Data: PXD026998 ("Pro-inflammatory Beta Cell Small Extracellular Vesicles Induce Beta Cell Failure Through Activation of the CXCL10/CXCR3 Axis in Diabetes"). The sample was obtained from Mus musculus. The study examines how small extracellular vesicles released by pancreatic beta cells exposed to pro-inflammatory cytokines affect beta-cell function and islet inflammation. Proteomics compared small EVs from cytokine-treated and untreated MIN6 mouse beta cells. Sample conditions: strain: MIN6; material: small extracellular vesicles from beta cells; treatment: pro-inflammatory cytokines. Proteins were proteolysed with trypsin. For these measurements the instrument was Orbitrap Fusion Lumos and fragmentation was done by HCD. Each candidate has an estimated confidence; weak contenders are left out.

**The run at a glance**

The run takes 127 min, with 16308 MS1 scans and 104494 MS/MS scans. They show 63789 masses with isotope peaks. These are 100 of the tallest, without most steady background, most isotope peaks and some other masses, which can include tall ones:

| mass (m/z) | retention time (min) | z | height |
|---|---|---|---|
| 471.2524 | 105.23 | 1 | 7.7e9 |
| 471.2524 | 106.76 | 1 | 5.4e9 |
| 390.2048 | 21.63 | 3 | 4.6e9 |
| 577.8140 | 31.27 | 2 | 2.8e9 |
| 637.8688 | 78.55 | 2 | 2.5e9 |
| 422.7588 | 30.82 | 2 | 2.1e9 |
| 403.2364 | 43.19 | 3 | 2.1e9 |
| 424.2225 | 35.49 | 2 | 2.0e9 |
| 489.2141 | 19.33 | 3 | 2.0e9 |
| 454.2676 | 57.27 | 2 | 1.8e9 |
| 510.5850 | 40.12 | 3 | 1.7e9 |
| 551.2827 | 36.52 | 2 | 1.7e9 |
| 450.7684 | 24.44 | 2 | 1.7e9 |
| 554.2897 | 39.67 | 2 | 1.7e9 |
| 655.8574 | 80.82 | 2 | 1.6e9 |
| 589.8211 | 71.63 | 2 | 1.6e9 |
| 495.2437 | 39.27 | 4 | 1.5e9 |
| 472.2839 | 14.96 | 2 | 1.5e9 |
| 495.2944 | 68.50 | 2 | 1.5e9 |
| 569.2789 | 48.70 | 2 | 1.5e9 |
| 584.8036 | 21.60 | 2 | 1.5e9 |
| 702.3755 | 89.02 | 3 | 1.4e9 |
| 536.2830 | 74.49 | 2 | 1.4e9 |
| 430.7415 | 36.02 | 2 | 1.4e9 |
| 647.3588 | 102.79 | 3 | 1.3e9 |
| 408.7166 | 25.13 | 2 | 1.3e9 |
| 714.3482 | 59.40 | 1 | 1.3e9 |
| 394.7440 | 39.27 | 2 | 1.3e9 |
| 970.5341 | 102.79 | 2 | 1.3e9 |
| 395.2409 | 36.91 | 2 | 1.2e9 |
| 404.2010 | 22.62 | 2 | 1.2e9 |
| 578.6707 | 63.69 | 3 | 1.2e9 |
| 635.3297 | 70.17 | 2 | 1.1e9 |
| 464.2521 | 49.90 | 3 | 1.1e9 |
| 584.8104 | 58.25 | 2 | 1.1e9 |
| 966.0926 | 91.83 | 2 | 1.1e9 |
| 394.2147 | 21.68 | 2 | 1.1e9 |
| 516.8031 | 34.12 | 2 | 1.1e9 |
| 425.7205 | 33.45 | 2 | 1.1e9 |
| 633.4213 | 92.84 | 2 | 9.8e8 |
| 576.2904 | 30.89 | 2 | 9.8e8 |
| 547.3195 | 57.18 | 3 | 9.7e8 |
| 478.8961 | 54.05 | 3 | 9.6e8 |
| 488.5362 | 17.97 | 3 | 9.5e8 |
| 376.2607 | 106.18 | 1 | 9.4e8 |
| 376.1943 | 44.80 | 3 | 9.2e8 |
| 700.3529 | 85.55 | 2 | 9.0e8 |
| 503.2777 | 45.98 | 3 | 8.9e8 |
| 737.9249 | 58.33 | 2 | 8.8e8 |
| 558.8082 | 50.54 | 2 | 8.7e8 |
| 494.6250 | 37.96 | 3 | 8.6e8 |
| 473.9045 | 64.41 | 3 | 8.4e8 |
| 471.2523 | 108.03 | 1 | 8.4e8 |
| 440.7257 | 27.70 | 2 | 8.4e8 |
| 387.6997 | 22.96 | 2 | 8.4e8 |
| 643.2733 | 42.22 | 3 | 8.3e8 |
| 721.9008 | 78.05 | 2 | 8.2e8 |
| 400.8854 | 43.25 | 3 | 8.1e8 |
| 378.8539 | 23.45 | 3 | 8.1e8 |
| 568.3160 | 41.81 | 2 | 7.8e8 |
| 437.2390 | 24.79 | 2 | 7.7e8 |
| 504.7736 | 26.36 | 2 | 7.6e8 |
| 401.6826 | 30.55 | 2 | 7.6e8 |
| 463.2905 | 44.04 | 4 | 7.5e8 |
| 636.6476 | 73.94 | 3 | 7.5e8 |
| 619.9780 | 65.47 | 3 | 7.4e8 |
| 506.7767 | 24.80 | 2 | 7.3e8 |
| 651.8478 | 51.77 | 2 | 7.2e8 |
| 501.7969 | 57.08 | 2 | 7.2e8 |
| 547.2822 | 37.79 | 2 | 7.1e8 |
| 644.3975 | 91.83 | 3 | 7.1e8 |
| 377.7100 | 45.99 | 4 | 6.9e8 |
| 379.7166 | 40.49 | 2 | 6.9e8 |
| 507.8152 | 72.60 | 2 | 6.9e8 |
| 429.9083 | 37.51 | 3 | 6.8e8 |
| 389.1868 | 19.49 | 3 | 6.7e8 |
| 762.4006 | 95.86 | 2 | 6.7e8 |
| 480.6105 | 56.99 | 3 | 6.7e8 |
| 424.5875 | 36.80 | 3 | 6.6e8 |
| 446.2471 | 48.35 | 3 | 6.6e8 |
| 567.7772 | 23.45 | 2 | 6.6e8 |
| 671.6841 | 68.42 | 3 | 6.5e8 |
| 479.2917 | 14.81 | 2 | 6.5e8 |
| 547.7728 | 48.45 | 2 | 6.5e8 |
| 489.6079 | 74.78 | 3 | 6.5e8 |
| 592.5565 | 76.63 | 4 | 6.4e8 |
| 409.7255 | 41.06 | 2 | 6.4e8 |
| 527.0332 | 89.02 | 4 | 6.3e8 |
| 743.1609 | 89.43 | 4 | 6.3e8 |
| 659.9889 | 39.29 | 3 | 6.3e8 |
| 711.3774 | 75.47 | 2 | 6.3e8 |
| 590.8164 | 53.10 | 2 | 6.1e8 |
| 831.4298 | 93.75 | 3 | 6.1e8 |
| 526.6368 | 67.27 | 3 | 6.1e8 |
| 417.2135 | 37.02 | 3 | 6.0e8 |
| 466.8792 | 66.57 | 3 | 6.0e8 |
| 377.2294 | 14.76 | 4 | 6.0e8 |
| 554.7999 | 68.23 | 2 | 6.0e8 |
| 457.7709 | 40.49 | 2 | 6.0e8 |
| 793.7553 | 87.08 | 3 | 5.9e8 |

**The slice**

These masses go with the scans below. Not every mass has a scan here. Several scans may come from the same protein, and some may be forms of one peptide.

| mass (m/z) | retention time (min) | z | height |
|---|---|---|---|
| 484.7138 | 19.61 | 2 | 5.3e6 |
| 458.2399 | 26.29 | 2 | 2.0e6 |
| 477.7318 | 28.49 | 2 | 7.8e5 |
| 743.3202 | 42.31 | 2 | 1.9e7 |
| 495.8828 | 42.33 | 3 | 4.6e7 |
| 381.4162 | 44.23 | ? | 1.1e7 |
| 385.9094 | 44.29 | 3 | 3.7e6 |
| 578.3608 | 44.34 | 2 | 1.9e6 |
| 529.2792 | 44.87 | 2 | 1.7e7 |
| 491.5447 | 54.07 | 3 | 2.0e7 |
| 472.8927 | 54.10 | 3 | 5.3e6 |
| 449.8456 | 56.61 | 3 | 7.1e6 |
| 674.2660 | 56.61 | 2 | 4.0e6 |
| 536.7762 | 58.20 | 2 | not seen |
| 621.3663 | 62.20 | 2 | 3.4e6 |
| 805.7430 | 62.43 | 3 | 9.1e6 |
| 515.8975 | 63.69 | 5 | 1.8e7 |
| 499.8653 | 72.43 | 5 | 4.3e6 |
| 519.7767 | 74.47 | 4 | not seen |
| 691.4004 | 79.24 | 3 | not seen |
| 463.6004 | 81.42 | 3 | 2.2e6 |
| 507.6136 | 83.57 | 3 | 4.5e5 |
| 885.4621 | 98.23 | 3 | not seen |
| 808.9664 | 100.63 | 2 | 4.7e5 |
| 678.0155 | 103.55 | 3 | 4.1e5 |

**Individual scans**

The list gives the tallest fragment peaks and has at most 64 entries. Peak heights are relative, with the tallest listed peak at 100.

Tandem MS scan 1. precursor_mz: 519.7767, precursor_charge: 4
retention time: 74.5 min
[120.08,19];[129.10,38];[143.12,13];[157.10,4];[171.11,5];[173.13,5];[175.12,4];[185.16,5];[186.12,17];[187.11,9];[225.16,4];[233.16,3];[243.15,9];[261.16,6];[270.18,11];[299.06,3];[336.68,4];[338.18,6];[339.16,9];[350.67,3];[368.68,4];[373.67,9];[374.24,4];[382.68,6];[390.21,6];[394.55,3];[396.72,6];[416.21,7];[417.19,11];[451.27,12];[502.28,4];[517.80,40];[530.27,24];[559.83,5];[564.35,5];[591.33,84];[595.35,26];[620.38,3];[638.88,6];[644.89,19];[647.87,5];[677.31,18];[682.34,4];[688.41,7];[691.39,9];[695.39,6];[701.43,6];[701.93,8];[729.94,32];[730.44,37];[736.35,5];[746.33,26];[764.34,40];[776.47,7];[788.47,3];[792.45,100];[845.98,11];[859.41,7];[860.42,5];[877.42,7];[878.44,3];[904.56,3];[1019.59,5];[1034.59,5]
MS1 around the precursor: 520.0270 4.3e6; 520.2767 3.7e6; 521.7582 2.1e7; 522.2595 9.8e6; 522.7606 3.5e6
Candidates, best first:
  EPAHLM(+15.99)SLFGGKPMIIYR (prob. 0.99)
Annotation:
120.08  imm. F
175.12  y1
186.12  internal GK
243.15  internal GGK
338.18  y2
339.16  b6-H2O^2
382.68  b7-H2O^2
390.21  internal FGGK
394.55  y10^3
396.72  y6^2
417.19  b4-H2O
451.27  y3
517.80  y9^2
530.27  b5-H2O
564.35  y4
591.33  y10^2
647.87  y11^2
677.31  b6-H2O
682.34  b13-H2O^2
691.39  y12^2
695.39  y5
764.34  b7-H2O
792.45  y6
877.42  b8-H2O
Probable co-eluting peptide: VGLVAVDKGVFVLNK [z=3] - b2 157.10, y2 261.16, b3 270.18, y3 374.24, y7 776.47, y8 904.56, y9 1019.59

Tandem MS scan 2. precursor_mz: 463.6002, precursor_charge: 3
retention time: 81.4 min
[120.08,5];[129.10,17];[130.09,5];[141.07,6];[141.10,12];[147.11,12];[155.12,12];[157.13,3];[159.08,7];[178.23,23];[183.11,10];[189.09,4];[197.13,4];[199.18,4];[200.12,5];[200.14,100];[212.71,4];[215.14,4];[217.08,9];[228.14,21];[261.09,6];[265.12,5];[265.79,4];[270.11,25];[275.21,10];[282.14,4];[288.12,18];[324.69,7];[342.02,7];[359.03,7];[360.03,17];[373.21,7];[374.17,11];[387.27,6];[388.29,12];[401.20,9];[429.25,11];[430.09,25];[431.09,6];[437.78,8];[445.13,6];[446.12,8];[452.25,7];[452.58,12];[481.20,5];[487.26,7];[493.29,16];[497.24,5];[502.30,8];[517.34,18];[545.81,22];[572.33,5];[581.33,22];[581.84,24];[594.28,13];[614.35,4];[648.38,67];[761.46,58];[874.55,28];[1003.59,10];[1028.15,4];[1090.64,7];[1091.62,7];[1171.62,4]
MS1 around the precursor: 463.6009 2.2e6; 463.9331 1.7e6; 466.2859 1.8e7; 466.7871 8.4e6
Candidates, best first:
  NIASEIIMEIKK (prob. 0.99)
Annotation:
129.10  y1-H2O
130.09  y1-NH3
141.07  internal AS-H2O
147.11  y1
159.08  internal AS
189.09  internal SE-CO
200.14  a2
217.08  internal SE
228.14  b2
261.09  internal ME
270.11  internal ASE-H2O
275.21  y2
282.14  b3-NH3
288.12  internal ASE
324.69  y5^2
374.17  internal IME
388.29  y3
401.20  internal IASE
437.78  y7^2
487.26  internal EIIM
493.29  y8-H2O^2
497.24  b5-H2O
502.30  y8^2
517.34  y4
545.81  y9^2
572.33  y10-H2O^2
581.33  y10^2
581.84  y10^2+i
648.38  y5
761.46  y6
874.55  y7
1003.59  y8

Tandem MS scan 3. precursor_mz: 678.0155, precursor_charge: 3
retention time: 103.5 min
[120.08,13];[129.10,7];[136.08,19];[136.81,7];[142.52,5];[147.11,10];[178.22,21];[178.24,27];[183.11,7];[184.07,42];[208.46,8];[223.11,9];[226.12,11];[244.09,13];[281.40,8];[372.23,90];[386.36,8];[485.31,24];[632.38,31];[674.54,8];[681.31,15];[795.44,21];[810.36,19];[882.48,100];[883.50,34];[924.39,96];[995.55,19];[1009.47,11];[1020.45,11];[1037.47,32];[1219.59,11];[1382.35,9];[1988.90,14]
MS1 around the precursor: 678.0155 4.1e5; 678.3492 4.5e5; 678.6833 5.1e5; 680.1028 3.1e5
Candidates, best first:
  LPC(+57.02)YFENLLSYFLPQK (prob. 0.99)
Annotation:
120.08  imm. F
129.10  y1-H2O
136.08  imm. Y
147.11  y1
226.12  internal PQ
244.09  internal EN
372.23  y3
485.31  y4
632.38  y5
681.31  b5
795.44  y6
810.36  b6
882.48  y7
924.39  b7
995.55  y8
1020.45  b8-NH3
1037.47  b8
1219.59  b10-H2O

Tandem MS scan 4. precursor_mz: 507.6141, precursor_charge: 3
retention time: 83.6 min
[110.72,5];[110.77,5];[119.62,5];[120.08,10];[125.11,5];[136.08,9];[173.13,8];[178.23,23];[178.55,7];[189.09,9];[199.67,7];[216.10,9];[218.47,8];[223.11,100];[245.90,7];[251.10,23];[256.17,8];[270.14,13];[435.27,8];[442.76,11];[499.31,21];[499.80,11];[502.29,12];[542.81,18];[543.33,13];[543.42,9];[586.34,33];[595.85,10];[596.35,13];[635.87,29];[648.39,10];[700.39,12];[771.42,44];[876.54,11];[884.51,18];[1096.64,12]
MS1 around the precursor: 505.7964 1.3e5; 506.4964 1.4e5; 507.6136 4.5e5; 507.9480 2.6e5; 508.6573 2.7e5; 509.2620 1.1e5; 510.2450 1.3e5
Candidates, best first:
  SYVSSLLAQHLFR (prob. 0.99)
Annotation:
120.08  imm. F
136.08  imm. Y
223.11  a2
251.10  b2
435.27  y3
442.76  y7^2
542.81  y9^2
635.87  y11^2
700.39  y5
771.42  y6
884.51  y7

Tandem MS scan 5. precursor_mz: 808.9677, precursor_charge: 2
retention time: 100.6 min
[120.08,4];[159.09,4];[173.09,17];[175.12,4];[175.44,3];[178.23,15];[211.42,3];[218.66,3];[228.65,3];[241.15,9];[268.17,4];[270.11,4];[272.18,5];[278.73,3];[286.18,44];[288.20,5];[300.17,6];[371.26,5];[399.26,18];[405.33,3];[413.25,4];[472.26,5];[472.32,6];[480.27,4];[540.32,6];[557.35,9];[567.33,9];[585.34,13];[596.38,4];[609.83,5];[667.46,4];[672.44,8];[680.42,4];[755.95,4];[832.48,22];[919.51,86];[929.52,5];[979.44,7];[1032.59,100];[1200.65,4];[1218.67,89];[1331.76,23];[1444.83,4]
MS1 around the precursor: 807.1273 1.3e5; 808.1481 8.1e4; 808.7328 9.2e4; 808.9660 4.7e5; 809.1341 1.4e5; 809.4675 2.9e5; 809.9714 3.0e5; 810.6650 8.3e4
Candidates, best first:
  TALLWLSC(+57.02)SIALLR (prob. 0.99)
Annotation:
159.09  imm. W
173.09  b2
175.12  y1
268.17  b3-H2O
272.18  internal LW-CO
286.18  b3
288.20  y2
300.17  internal LW
371.26  a4
399.26  b4
413.25  internal LLW
472.32  y4
557.35  a5
567.33  b5-H2O
585.34  b5
609.83  y10^2
672.44  y6
680.42  b6-H2O
832.48  y7
919.51  y8
1032.59  y9
1200.65  y10-H2O
1218.67  y10
1331.76  y11
1444.83  y12

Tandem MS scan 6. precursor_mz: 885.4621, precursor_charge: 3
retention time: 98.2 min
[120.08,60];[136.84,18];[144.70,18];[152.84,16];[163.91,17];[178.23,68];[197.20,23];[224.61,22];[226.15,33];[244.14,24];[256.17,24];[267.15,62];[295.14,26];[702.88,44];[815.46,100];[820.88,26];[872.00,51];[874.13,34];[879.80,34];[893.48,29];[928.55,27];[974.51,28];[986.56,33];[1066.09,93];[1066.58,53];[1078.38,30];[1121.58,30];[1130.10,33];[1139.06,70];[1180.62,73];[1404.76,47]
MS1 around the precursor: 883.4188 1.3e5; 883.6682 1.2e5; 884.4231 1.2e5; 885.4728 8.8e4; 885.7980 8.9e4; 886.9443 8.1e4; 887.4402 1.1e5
Candidates, best first:
  FFTQC(+57.02)DILPKPFC(+57.02)QLEVTLLGK (prob. 0.90)
Annotation:
120.08  imm. F
267.15  a2
295.14  b2
702.88  y12^2
815.46  y14^2
872.00  y15^2
879.80  precursor-NH3^3
928.55  y16^2
1121.58  y19-NH3^2
1130.10  y19^2
1180.62  y20^2
1404.76  y12

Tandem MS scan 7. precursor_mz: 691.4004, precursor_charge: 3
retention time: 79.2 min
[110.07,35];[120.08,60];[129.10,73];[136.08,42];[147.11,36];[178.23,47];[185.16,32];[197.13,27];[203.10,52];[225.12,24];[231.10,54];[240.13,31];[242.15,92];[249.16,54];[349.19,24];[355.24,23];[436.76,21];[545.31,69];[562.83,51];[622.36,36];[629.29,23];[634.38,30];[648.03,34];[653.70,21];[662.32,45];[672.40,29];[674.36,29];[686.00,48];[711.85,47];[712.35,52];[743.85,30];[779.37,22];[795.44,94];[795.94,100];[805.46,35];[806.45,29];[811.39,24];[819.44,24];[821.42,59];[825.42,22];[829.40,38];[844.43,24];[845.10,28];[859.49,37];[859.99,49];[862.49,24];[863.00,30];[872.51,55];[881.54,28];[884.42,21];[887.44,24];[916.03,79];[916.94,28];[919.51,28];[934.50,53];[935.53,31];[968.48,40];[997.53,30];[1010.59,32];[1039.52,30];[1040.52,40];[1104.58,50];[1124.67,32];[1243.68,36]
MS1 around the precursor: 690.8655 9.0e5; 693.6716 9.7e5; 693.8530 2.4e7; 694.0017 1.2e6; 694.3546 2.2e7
Candidates, best first:
  IQLKPTSIEKEIFPVMAK (prob. 0.99)
Annotation:
120.08  imm. F
129.10  y1-H2O
147.11  y1
225.12  b2-NH3
242.15  b2
349.19  y3
355.24  b3
545.31  y5
634.38  b11^2
653.70  y17^3
795.44  y14^2
795.94  y14^2+i
805.46  y7
859.49  y15^2
859.99  y15^2+i
862.49  b15^2
881.54  b8
916.03  y16^2
919.51  b16-NH3^2
934.50  y8
1010.59  b9

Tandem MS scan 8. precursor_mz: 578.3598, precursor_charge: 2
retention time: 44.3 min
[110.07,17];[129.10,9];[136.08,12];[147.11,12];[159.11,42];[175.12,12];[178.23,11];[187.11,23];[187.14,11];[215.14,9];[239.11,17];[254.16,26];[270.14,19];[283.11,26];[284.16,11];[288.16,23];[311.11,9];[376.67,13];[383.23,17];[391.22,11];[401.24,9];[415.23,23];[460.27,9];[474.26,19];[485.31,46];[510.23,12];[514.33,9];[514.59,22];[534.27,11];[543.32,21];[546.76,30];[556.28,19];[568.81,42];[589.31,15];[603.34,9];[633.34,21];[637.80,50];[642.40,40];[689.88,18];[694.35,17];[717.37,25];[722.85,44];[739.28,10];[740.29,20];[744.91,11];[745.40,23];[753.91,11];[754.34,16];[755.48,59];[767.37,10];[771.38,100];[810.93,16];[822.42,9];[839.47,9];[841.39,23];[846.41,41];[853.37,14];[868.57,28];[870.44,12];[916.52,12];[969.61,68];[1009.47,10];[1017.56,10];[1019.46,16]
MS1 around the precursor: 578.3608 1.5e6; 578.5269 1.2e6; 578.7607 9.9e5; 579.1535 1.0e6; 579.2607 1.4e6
Candidates, best first:
  SVTLLVKGPNK (prob. 0.99)
Annotation:
129.10  y1-H2O
147.11  y1
159.11  a2
187.11  b2
270.14  b3-H2O
288.16  b3
383.23  b4-H2O
401.24  b4
415.23  y4
485.31  y9^2
514.33  b5
543.32  y5
642.40  y6
755.48  y7
868.57  y8
969.61  y9

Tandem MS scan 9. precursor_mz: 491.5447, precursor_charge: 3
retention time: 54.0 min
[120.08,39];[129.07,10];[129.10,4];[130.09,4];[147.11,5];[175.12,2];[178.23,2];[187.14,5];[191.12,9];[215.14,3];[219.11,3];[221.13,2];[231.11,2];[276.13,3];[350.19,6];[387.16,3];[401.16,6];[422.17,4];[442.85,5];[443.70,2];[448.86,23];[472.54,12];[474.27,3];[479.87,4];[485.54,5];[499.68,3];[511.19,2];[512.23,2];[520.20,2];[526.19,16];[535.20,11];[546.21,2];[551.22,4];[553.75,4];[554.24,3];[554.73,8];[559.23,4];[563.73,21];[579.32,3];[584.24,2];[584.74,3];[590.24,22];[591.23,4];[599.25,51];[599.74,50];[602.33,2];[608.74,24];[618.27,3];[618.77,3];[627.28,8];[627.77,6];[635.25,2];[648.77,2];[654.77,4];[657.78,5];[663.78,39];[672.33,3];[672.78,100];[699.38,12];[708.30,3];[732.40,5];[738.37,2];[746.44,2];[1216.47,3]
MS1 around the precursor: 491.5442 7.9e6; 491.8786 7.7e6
Candidates, best first:
  GAFASLSELHC(+57.02)DK, carrying a calcium ion in place of two protons (+37.947 Da) at an undetermined site (prob. 0.90)
Annotation:
120.08  imm. F
129.07  b2
129.10  y1-H2O
130.09  y1-NH3
147.11  y1
191.12  internal AF-CO
219.11  internal AF
276.13  b3
422.17  y3
448.86  y11^3
472.54  y12^3
485.54  precursor-H2O^3
554.73  y9-H2O^2
559.23  y4
563.73  y9^2
590.24  y10-H2O^2
599.25  y10^2
663.78  y11-H2O^2
672.78  y11^2
708.30  y12^2

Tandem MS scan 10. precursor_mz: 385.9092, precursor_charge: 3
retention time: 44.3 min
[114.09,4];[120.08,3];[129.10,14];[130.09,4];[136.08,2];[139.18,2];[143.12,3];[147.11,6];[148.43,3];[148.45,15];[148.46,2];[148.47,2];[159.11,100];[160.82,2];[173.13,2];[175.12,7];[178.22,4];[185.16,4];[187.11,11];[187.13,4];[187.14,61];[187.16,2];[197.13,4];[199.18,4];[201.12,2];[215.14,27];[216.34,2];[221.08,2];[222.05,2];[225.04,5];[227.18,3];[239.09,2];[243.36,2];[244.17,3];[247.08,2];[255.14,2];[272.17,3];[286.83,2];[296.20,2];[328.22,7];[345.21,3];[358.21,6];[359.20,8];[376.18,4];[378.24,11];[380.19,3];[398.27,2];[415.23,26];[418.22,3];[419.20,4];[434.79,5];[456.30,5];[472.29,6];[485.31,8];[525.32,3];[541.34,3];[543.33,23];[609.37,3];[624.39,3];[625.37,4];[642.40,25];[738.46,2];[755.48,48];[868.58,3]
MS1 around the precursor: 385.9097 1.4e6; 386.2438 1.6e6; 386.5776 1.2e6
The same neutral mass as scan 8, at another charge and at about the same time. Recurring here: scan 8's b2, y1, y4, y5, y6, y7, y8 and y9^2.
Candidates, best first:
  SVTLLVKGPNK (prob. 0.99)
Annotation:
129.10  y1-H2O
130.09  y1-NH3
147.11  y1
159.11  a2
173.13  internal VT-CO
187.11  b2
187.14  internal TL-CO
197.13  internal TL-H2O
199.18  internal LL-CO
201.12  internal VT
215.14  internal TL
227.18  internal LL
272.17  y5^2
328.22  internal TLL
358.21  y3
378.24  y7^2
398.27  internal LVKG
415.23  y4
434.79  y8^2
485.31  y9^2
543.33  y5
625.37  y6-NH3
642.40  y6
738.46  y7-NH3
755.48  y7
868.58  y8

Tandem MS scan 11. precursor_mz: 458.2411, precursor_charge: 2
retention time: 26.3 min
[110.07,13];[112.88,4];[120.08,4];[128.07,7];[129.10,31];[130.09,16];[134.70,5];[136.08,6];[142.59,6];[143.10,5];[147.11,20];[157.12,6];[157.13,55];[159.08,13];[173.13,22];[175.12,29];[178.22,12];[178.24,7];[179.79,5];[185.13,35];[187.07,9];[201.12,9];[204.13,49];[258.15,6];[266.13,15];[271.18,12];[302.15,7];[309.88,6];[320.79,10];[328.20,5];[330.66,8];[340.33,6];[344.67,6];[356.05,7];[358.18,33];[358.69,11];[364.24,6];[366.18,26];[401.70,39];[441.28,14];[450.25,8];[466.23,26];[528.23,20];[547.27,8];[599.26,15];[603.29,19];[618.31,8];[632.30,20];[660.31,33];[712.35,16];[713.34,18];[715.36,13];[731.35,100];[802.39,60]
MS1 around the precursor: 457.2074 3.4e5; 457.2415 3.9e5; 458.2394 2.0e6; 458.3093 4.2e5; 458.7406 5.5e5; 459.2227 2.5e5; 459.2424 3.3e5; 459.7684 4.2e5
Candidates, best first:
  LAAGHFDGK (prob. 0.99)
Annotation:
110.07  imm. H
120.08  imm. F
129.10  y1-H2O
130.09  y1-NH3
147.11  y1
157.13  a2
185.13  b2
204.13  y2
266.13  internal AGH
302.15  y5^2
330.66  y6^2
366.18  y7^2
401.70  y8^2
450.25  b5
466.23  y4
603.29  y5
660.31  y6
712.35  b7
713.34  y7-H2O
731.35  y7
802.39  y8

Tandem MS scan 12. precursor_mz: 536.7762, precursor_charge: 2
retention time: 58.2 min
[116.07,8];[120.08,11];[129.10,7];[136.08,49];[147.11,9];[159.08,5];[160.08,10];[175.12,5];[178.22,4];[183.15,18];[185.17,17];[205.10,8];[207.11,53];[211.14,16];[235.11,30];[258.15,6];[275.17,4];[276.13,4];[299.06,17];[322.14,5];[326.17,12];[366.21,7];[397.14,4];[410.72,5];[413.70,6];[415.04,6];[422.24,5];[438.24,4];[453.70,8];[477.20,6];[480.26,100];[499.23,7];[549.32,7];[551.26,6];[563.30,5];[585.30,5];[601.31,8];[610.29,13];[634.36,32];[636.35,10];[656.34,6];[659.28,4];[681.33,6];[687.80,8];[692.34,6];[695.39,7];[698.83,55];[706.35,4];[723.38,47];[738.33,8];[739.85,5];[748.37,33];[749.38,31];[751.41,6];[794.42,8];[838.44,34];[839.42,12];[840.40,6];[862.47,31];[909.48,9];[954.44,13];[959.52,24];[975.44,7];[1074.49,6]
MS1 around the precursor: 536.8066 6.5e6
Candidates, best first:
  YASSANLHLP (prob. 0.75)
  something else (prob. 0.25)
Annotation:
116.07  y1
136.08  imm. Y
207.11  a2
211.14  y2-H2O
235.11  b2
322.14  b3
366.21  y3
410.72  y8-H2O^2
413.70  b8-H2O^2
751.41  y7
838.44  y8
909.48  y9

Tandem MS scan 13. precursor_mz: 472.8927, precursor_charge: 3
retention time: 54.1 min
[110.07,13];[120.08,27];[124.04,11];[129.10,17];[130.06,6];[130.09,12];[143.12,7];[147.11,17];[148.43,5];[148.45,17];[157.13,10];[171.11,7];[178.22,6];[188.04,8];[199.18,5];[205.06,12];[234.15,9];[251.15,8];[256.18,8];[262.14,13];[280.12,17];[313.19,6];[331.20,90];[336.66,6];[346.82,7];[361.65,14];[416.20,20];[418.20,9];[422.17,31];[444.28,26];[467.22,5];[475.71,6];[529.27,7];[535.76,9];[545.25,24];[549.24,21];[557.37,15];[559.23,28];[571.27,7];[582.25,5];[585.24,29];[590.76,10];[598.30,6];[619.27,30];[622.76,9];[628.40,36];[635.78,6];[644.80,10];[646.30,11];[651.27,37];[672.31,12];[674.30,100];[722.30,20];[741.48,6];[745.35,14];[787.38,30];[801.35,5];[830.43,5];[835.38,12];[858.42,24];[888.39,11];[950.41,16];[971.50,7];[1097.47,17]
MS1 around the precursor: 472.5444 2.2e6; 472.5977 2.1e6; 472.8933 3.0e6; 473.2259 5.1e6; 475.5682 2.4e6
Relative to scan 9, the neutral mass is about 55.96 Da lighter. Shared peaks include scan 9's y1, y3 and y4. Shifted by that mass, divided by the ion's charge: scan 9's y9^2 to 535.76, y10^2 to 571.27, y11^2 to 644.80.
Candidates, best first:
  GAFAS(-18.01)LSELHC(+57.02)DK (prob. 0.85)
  something else (prob. 0.15)
Annotation:
110.07  imm. H
120.08  imm. F
129.10  y1-H2O
130.09  y1-NH3
147.11  y1
262.14  y2
280.12  y4^2
336.66  y5^2
422.17  y3
467.22  precursor-NH3^3
529.27  b6
535.76  y9^2
559.23  y4
571.27  y10^2
598.30  b7-H2O
635.78  b12^2
644.80  y11^2
672.31  y5
745.35  b8
801.35  y6
858.42  b9
888.39  y7

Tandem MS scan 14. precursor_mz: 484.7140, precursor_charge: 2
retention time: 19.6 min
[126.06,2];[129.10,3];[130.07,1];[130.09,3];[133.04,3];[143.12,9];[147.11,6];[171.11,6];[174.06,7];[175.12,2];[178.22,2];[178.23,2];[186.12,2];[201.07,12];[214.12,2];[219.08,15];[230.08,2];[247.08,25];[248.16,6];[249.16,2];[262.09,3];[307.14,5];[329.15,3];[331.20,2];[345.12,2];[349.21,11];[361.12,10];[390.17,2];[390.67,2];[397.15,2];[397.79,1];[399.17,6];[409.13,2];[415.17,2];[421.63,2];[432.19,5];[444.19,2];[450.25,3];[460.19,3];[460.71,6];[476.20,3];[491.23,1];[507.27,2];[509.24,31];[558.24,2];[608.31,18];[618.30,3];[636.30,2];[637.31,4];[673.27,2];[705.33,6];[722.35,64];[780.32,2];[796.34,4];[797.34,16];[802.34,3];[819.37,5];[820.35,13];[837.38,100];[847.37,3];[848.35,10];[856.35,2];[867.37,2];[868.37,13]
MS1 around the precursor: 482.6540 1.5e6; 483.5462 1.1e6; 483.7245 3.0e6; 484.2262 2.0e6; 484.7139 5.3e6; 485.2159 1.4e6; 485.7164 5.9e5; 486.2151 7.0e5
Candidates, best first:
  MDNVC(+57.02)TTK (prob. 0.99)
Annotation:
129.10  y1-H2O
130.09  y1-NH3
133.04  imm. C(cam)
147.11  y1
186.12  internal NV-CO
214.12  internal NV
219.08  a2
230.08  internal DN
247.08  b2
248.16  y2
262.09  internal C(+57.02)T
329.15  internal DNV
331.20  y3-H2O
349.21  y3
361.12  b3
432.19  a4
460.19  b4
476.20  precursor-NH3^2
491.23  y4-H2O
509.24  y4
608.31  y5
705.33  y6-NH3
722.35  y6
819.37  y7-H2O
820.35  y7-NH3
837.38  y7

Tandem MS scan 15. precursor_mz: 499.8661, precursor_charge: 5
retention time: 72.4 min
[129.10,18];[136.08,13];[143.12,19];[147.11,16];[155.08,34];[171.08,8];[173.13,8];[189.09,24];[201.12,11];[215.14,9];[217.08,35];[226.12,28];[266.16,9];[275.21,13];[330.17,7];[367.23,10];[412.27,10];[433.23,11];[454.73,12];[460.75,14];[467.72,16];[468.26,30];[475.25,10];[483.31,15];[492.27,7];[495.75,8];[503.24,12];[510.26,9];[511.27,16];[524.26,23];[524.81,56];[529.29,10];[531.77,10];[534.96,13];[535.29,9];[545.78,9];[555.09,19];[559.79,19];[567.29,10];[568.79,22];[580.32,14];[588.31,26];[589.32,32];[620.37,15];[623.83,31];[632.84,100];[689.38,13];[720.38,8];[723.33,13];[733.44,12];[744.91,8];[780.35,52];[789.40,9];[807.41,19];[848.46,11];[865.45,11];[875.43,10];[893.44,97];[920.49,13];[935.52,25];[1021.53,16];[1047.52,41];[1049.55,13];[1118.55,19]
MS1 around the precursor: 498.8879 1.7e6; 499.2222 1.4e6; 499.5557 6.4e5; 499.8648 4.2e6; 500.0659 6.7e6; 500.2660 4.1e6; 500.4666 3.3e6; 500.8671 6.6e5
Candidates, best first: no confident match

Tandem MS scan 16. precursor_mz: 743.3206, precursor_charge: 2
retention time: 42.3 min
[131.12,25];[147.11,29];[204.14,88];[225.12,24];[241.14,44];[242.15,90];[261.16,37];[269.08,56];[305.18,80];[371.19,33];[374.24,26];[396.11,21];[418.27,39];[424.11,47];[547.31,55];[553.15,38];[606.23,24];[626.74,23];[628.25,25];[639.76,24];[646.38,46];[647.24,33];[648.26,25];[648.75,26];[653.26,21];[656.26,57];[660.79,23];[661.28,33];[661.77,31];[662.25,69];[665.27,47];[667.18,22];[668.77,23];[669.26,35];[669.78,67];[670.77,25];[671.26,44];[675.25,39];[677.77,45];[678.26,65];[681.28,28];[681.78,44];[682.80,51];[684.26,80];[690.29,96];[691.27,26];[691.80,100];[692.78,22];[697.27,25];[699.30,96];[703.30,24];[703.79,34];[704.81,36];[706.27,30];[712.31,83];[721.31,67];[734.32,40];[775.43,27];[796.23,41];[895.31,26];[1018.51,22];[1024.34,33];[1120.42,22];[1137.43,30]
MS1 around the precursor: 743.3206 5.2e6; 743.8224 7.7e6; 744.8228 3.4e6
Candidates, best first:
  IQEEGTEVELTGK with an iron(III) ion in place of three protons (+52.911 Da) (unlocalised) (prob. 0.90)
Annotation:
147.11  y1
204.14  y2
225.12  b2-NH3
242.15  b2
305.18  y3
396.11  a3
418.27  y4
424.11  b3
547.31  y5
553.15  b4
646.38  y6
677.77  y12-H2O^2
678.26  y12-NH3^2
734.32  precursor-H2O^2
775.43  y7

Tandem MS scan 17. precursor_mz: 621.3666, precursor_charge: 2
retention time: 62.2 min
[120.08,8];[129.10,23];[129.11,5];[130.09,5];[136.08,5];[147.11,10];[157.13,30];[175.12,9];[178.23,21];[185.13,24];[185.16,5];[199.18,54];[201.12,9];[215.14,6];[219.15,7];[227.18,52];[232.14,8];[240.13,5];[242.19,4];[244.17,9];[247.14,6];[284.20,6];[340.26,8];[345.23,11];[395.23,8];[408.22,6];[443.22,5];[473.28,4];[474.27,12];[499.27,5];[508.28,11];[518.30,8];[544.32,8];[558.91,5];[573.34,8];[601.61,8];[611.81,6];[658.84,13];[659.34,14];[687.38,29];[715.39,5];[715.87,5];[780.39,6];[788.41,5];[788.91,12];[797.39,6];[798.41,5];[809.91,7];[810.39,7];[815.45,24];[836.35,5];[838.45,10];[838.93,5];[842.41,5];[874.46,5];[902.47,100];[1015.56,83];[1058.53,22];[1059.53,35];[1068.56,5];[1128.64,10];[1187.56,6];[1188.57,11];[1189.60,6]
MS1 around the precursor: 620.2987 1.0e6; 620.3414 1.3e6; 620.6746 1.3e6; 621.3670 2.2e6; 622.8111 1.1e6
Candidates, best first:
  LLLSQNVEGIR (prob. 0.99)
Annotation:
175.12  y1
199.18  a2
201.12  internal LS
227.18  b2
340.26  b3
345.23  y3
408.22  y7^2
443.22  y8-NH3^2
474.27  y4
499.27  y9-H2O^2
508.28  y9^2
573.34  y5
687.38  y6
798.41  y7-NH3
902.47  y8
1015.56  y9
1128.64  y10

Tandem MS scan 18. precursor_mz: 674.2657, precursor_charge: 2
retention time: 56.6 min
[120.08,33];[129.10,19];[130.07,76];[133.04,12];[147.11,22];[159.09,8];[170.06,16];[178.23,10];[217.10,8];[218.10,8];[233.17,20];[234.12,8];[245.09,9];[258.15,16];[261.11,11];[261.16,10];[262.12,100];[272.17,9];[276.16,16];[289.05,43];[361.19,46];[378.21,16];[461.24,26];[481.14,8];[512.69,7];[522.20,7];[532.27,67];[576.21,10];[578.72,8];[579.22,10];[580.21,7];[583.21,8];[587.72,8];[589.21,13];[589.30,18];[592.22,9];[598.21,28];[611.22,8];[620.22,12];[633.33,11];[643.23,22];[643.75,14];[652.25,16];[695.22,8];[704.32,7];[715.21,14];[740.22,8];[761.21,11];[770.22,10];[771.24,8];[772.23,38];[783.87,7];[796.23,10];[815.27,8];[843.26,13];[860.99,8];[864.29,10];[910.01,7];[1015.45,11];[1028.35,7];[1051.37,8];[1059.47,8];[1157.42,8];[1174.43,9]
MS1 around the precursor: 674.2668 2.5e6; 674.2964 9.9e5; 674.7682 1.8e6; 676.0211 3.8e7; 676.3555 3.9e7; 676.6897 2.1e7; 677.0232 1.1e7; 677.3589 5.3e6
Candidates, best first:
  FNVWDTAGQEK with an iron(III) ion in place of three protons (+52.911 Da) (unlocalised) (prob. 0.90)
Annotation:
120.08  imm. F
129.10  y1-H2O
147.11  y1
159.09  imm. W
234.12  a2
245.09  b2-NH3
258.15  y2-H2O
262.12  b2
276.16  y2
361.19  b3
461.24  y4
532.27  y5
592.22  y10-NH3^2
633.33  y6
715.21  b5

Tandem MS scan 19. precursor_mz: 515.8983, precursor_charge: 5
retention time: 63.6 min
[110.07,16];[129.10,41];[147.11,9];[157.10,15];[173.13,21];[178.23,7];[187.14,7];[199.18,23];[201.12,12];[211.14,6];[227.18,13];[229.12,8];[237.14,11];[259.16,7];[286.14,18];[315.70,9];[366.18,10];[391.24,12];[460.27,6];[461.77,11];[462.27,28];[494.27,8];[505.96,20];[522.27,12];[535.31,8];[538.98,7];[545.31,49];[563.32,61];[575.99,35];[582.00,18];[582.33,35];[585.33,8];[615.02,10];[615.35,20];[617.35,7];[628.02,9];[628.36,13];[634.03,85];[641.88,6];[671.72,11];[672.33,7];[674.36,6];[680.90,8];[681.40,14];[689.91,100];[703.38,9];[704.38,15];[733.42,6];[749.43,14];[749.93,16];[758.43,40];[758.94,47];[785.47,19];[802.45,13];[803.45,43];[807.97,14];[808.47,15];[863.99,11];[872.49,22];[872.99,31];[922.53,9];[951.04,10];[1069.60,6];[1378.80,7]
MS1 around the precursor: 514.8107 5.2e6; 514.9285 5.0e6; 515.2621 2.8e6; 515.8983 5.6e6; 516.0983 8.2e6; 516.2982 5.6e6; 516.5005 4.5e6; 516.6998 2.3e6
Candidates, best first:
  KYVATLGVEVHPLVFHTNRGPIK (prob. 0.99)
Annotation:
110.07  imm. H
129.10  y1-H2O
147.11  y1
157.10  internal GV
201.12  internal VE-CO
211.14  internal PL
229.12  internal VE
237.14  internal VH
286.14  internal GVE
366.18  internal EVH
391.24  b3
460.27  y12^3
461.77  y8^2
462.27  b4
505.96  y13^3
538.98  y14^3
545.31  b5-H2O
563.32  b5
582.00  y15^3
582.33  y15^3+i
615.02  y16^3
615.35  y16^3+i
634.03  y17^3
671.72  y18^3
680.90  y12-H2O^2
681.40  y12-NH3^2
689.91  y12^2
733.42  b7
749.43  y13-H2O^2
749.93  y13-NH3^2
758.43  y13^2
758.94  y13^2+i
785.47  y7
807.97  y14^2
863.99  y15-NH3^2
872.49  y15^2
872.99  y15^2+i
922.53  y8
1069.60  y9
1378.80  y12

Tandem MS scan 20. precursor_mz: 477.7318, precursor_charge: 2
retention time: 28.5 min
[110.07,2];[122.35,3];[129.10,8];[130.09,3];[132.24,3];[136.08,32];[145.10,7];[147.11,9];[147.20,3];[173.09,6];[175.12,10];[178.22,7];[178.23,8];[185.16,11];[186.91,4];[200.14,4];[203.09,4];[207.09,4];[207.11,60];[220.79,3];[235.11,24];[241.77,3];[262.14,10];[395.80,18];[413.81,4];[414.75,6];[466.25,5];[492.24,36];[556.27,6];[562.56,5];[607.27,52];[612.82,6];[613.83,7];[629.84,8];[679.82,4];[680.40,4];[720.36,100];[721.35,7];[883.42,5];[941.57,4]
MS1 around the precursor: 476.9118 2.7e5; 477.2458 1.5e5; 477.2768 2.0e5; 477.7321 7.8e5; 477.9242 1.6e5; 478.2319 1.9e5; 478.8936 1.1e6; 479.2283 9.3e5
Candidates, best first:
  AYLDSTER (prob. 0.99)
Annotation:
136.08  imm. Y
175.12  y1
207.11  a2
235.11  b2
492.24  y4
607.27  y5
720.36  y6
883.42  y7

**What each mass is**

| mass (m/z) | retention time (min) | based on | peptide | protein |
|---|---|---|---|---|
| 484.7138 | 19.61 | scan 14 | MDNVC(+57.02)TTK | - |
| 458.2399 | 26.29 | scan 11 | LAAGHFDGK | Nmral1 |
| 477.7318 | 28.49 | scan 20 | AYLDSTER | Cul5 |
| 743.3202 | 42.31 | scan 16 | IQEEGTEVELTGK and an iron(III) ion in place of three protons (+52.911 Da), position not fixed by the fragments | - |
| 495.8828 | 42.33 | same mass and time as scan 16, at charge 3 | IQEEGTEVELTGK plus an iron(III) ion in place of three protons (+52.911 Da), site not determined | - |
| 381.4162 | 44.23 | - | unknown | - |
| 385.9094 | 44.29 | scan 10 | SVTLLVKGPNK | Cct6a (or a close relative) |
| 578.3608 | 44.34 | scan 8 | SVTLLVKGPNK | Cct6a (or a close relative) |
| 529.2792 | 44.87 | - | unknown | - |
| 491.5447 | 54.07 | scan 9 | GAFASLSELHC(+57.02)DK and a calcium ion in place of two protons (+37.947 Da), position not fixed by the fragments | - |
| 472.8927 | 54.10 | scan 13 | GAFAS(-18.01)LSELHC(+57.02)DK | - |
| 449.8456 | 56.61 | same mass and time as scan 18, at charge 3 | FNVWDTAGQEK, carrying an iron(III) ion in place of three protons (+52.911 Da) at an undetermined site | Ran (or a close relative) |
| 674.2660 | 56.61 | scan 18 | FNVWDTAGQEK + an iron(III) ion in place of three protons (+52.911 Da) (site open) | Ran (or a close relative) |
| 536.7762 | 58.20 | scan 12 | YASSANLHLP (uncertain) | - |
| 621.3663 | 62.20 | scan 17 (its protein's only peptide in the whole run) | LLLSQNVEGIR | Ndnf (rests on one peptide) |
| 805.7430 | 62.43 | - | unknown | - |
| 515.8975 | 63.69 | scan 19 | KYVATLGVEVHPLVFHTNRGPIK | Ran |
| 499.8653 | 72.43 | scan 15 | unknown | - |
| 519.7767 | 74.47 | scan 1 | EPAHLM(+15.99)SLFGGKPMIIYR | - |
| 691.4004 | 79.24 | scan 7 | IQLKPTSIEKEIFPVMAK | Gmppb |
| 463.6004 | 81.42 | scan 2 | NIASEIIMEIKK | Ece1 |
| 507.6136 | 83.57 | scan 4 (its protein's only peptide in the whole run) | SYVSSLLAQHLFR | Tor2a (rests on one peptide) |
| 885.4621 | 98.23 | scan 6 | FFTQC(+57.02)DILPKPFC(+57.02)QLEVTLLGK | Cul5 |
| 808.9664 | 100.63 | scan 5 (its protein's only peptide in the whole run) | TALLWLSC(+57.02)SIALLR | Gnas (rests on one peptide) |
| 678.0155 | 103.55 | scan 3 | LPC(+57.02)YFENLLSYFLPQK | Nmral1 |

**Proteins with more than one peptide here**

- Scans 3 and 11: 2 peptides of NmrA-like family domain-containing protein 1 (Nmral1, Q8K2T1). These scans cover residues 135-143 and 162-177 of its 309 residues.
- Scans 6 and 20: 2 peptides of Cullin-5 (Cul5, Q9D5V5). These scans cover residues 100-121 and 205-212 of its 780 residues.
- Scans 18 and 19: 2 peptides of GTP-binding nuclear protein Ran (Ran, P62827). These scans cover residues 38-71 of its 216 residues. 1 of the peptides could also come from a close relative.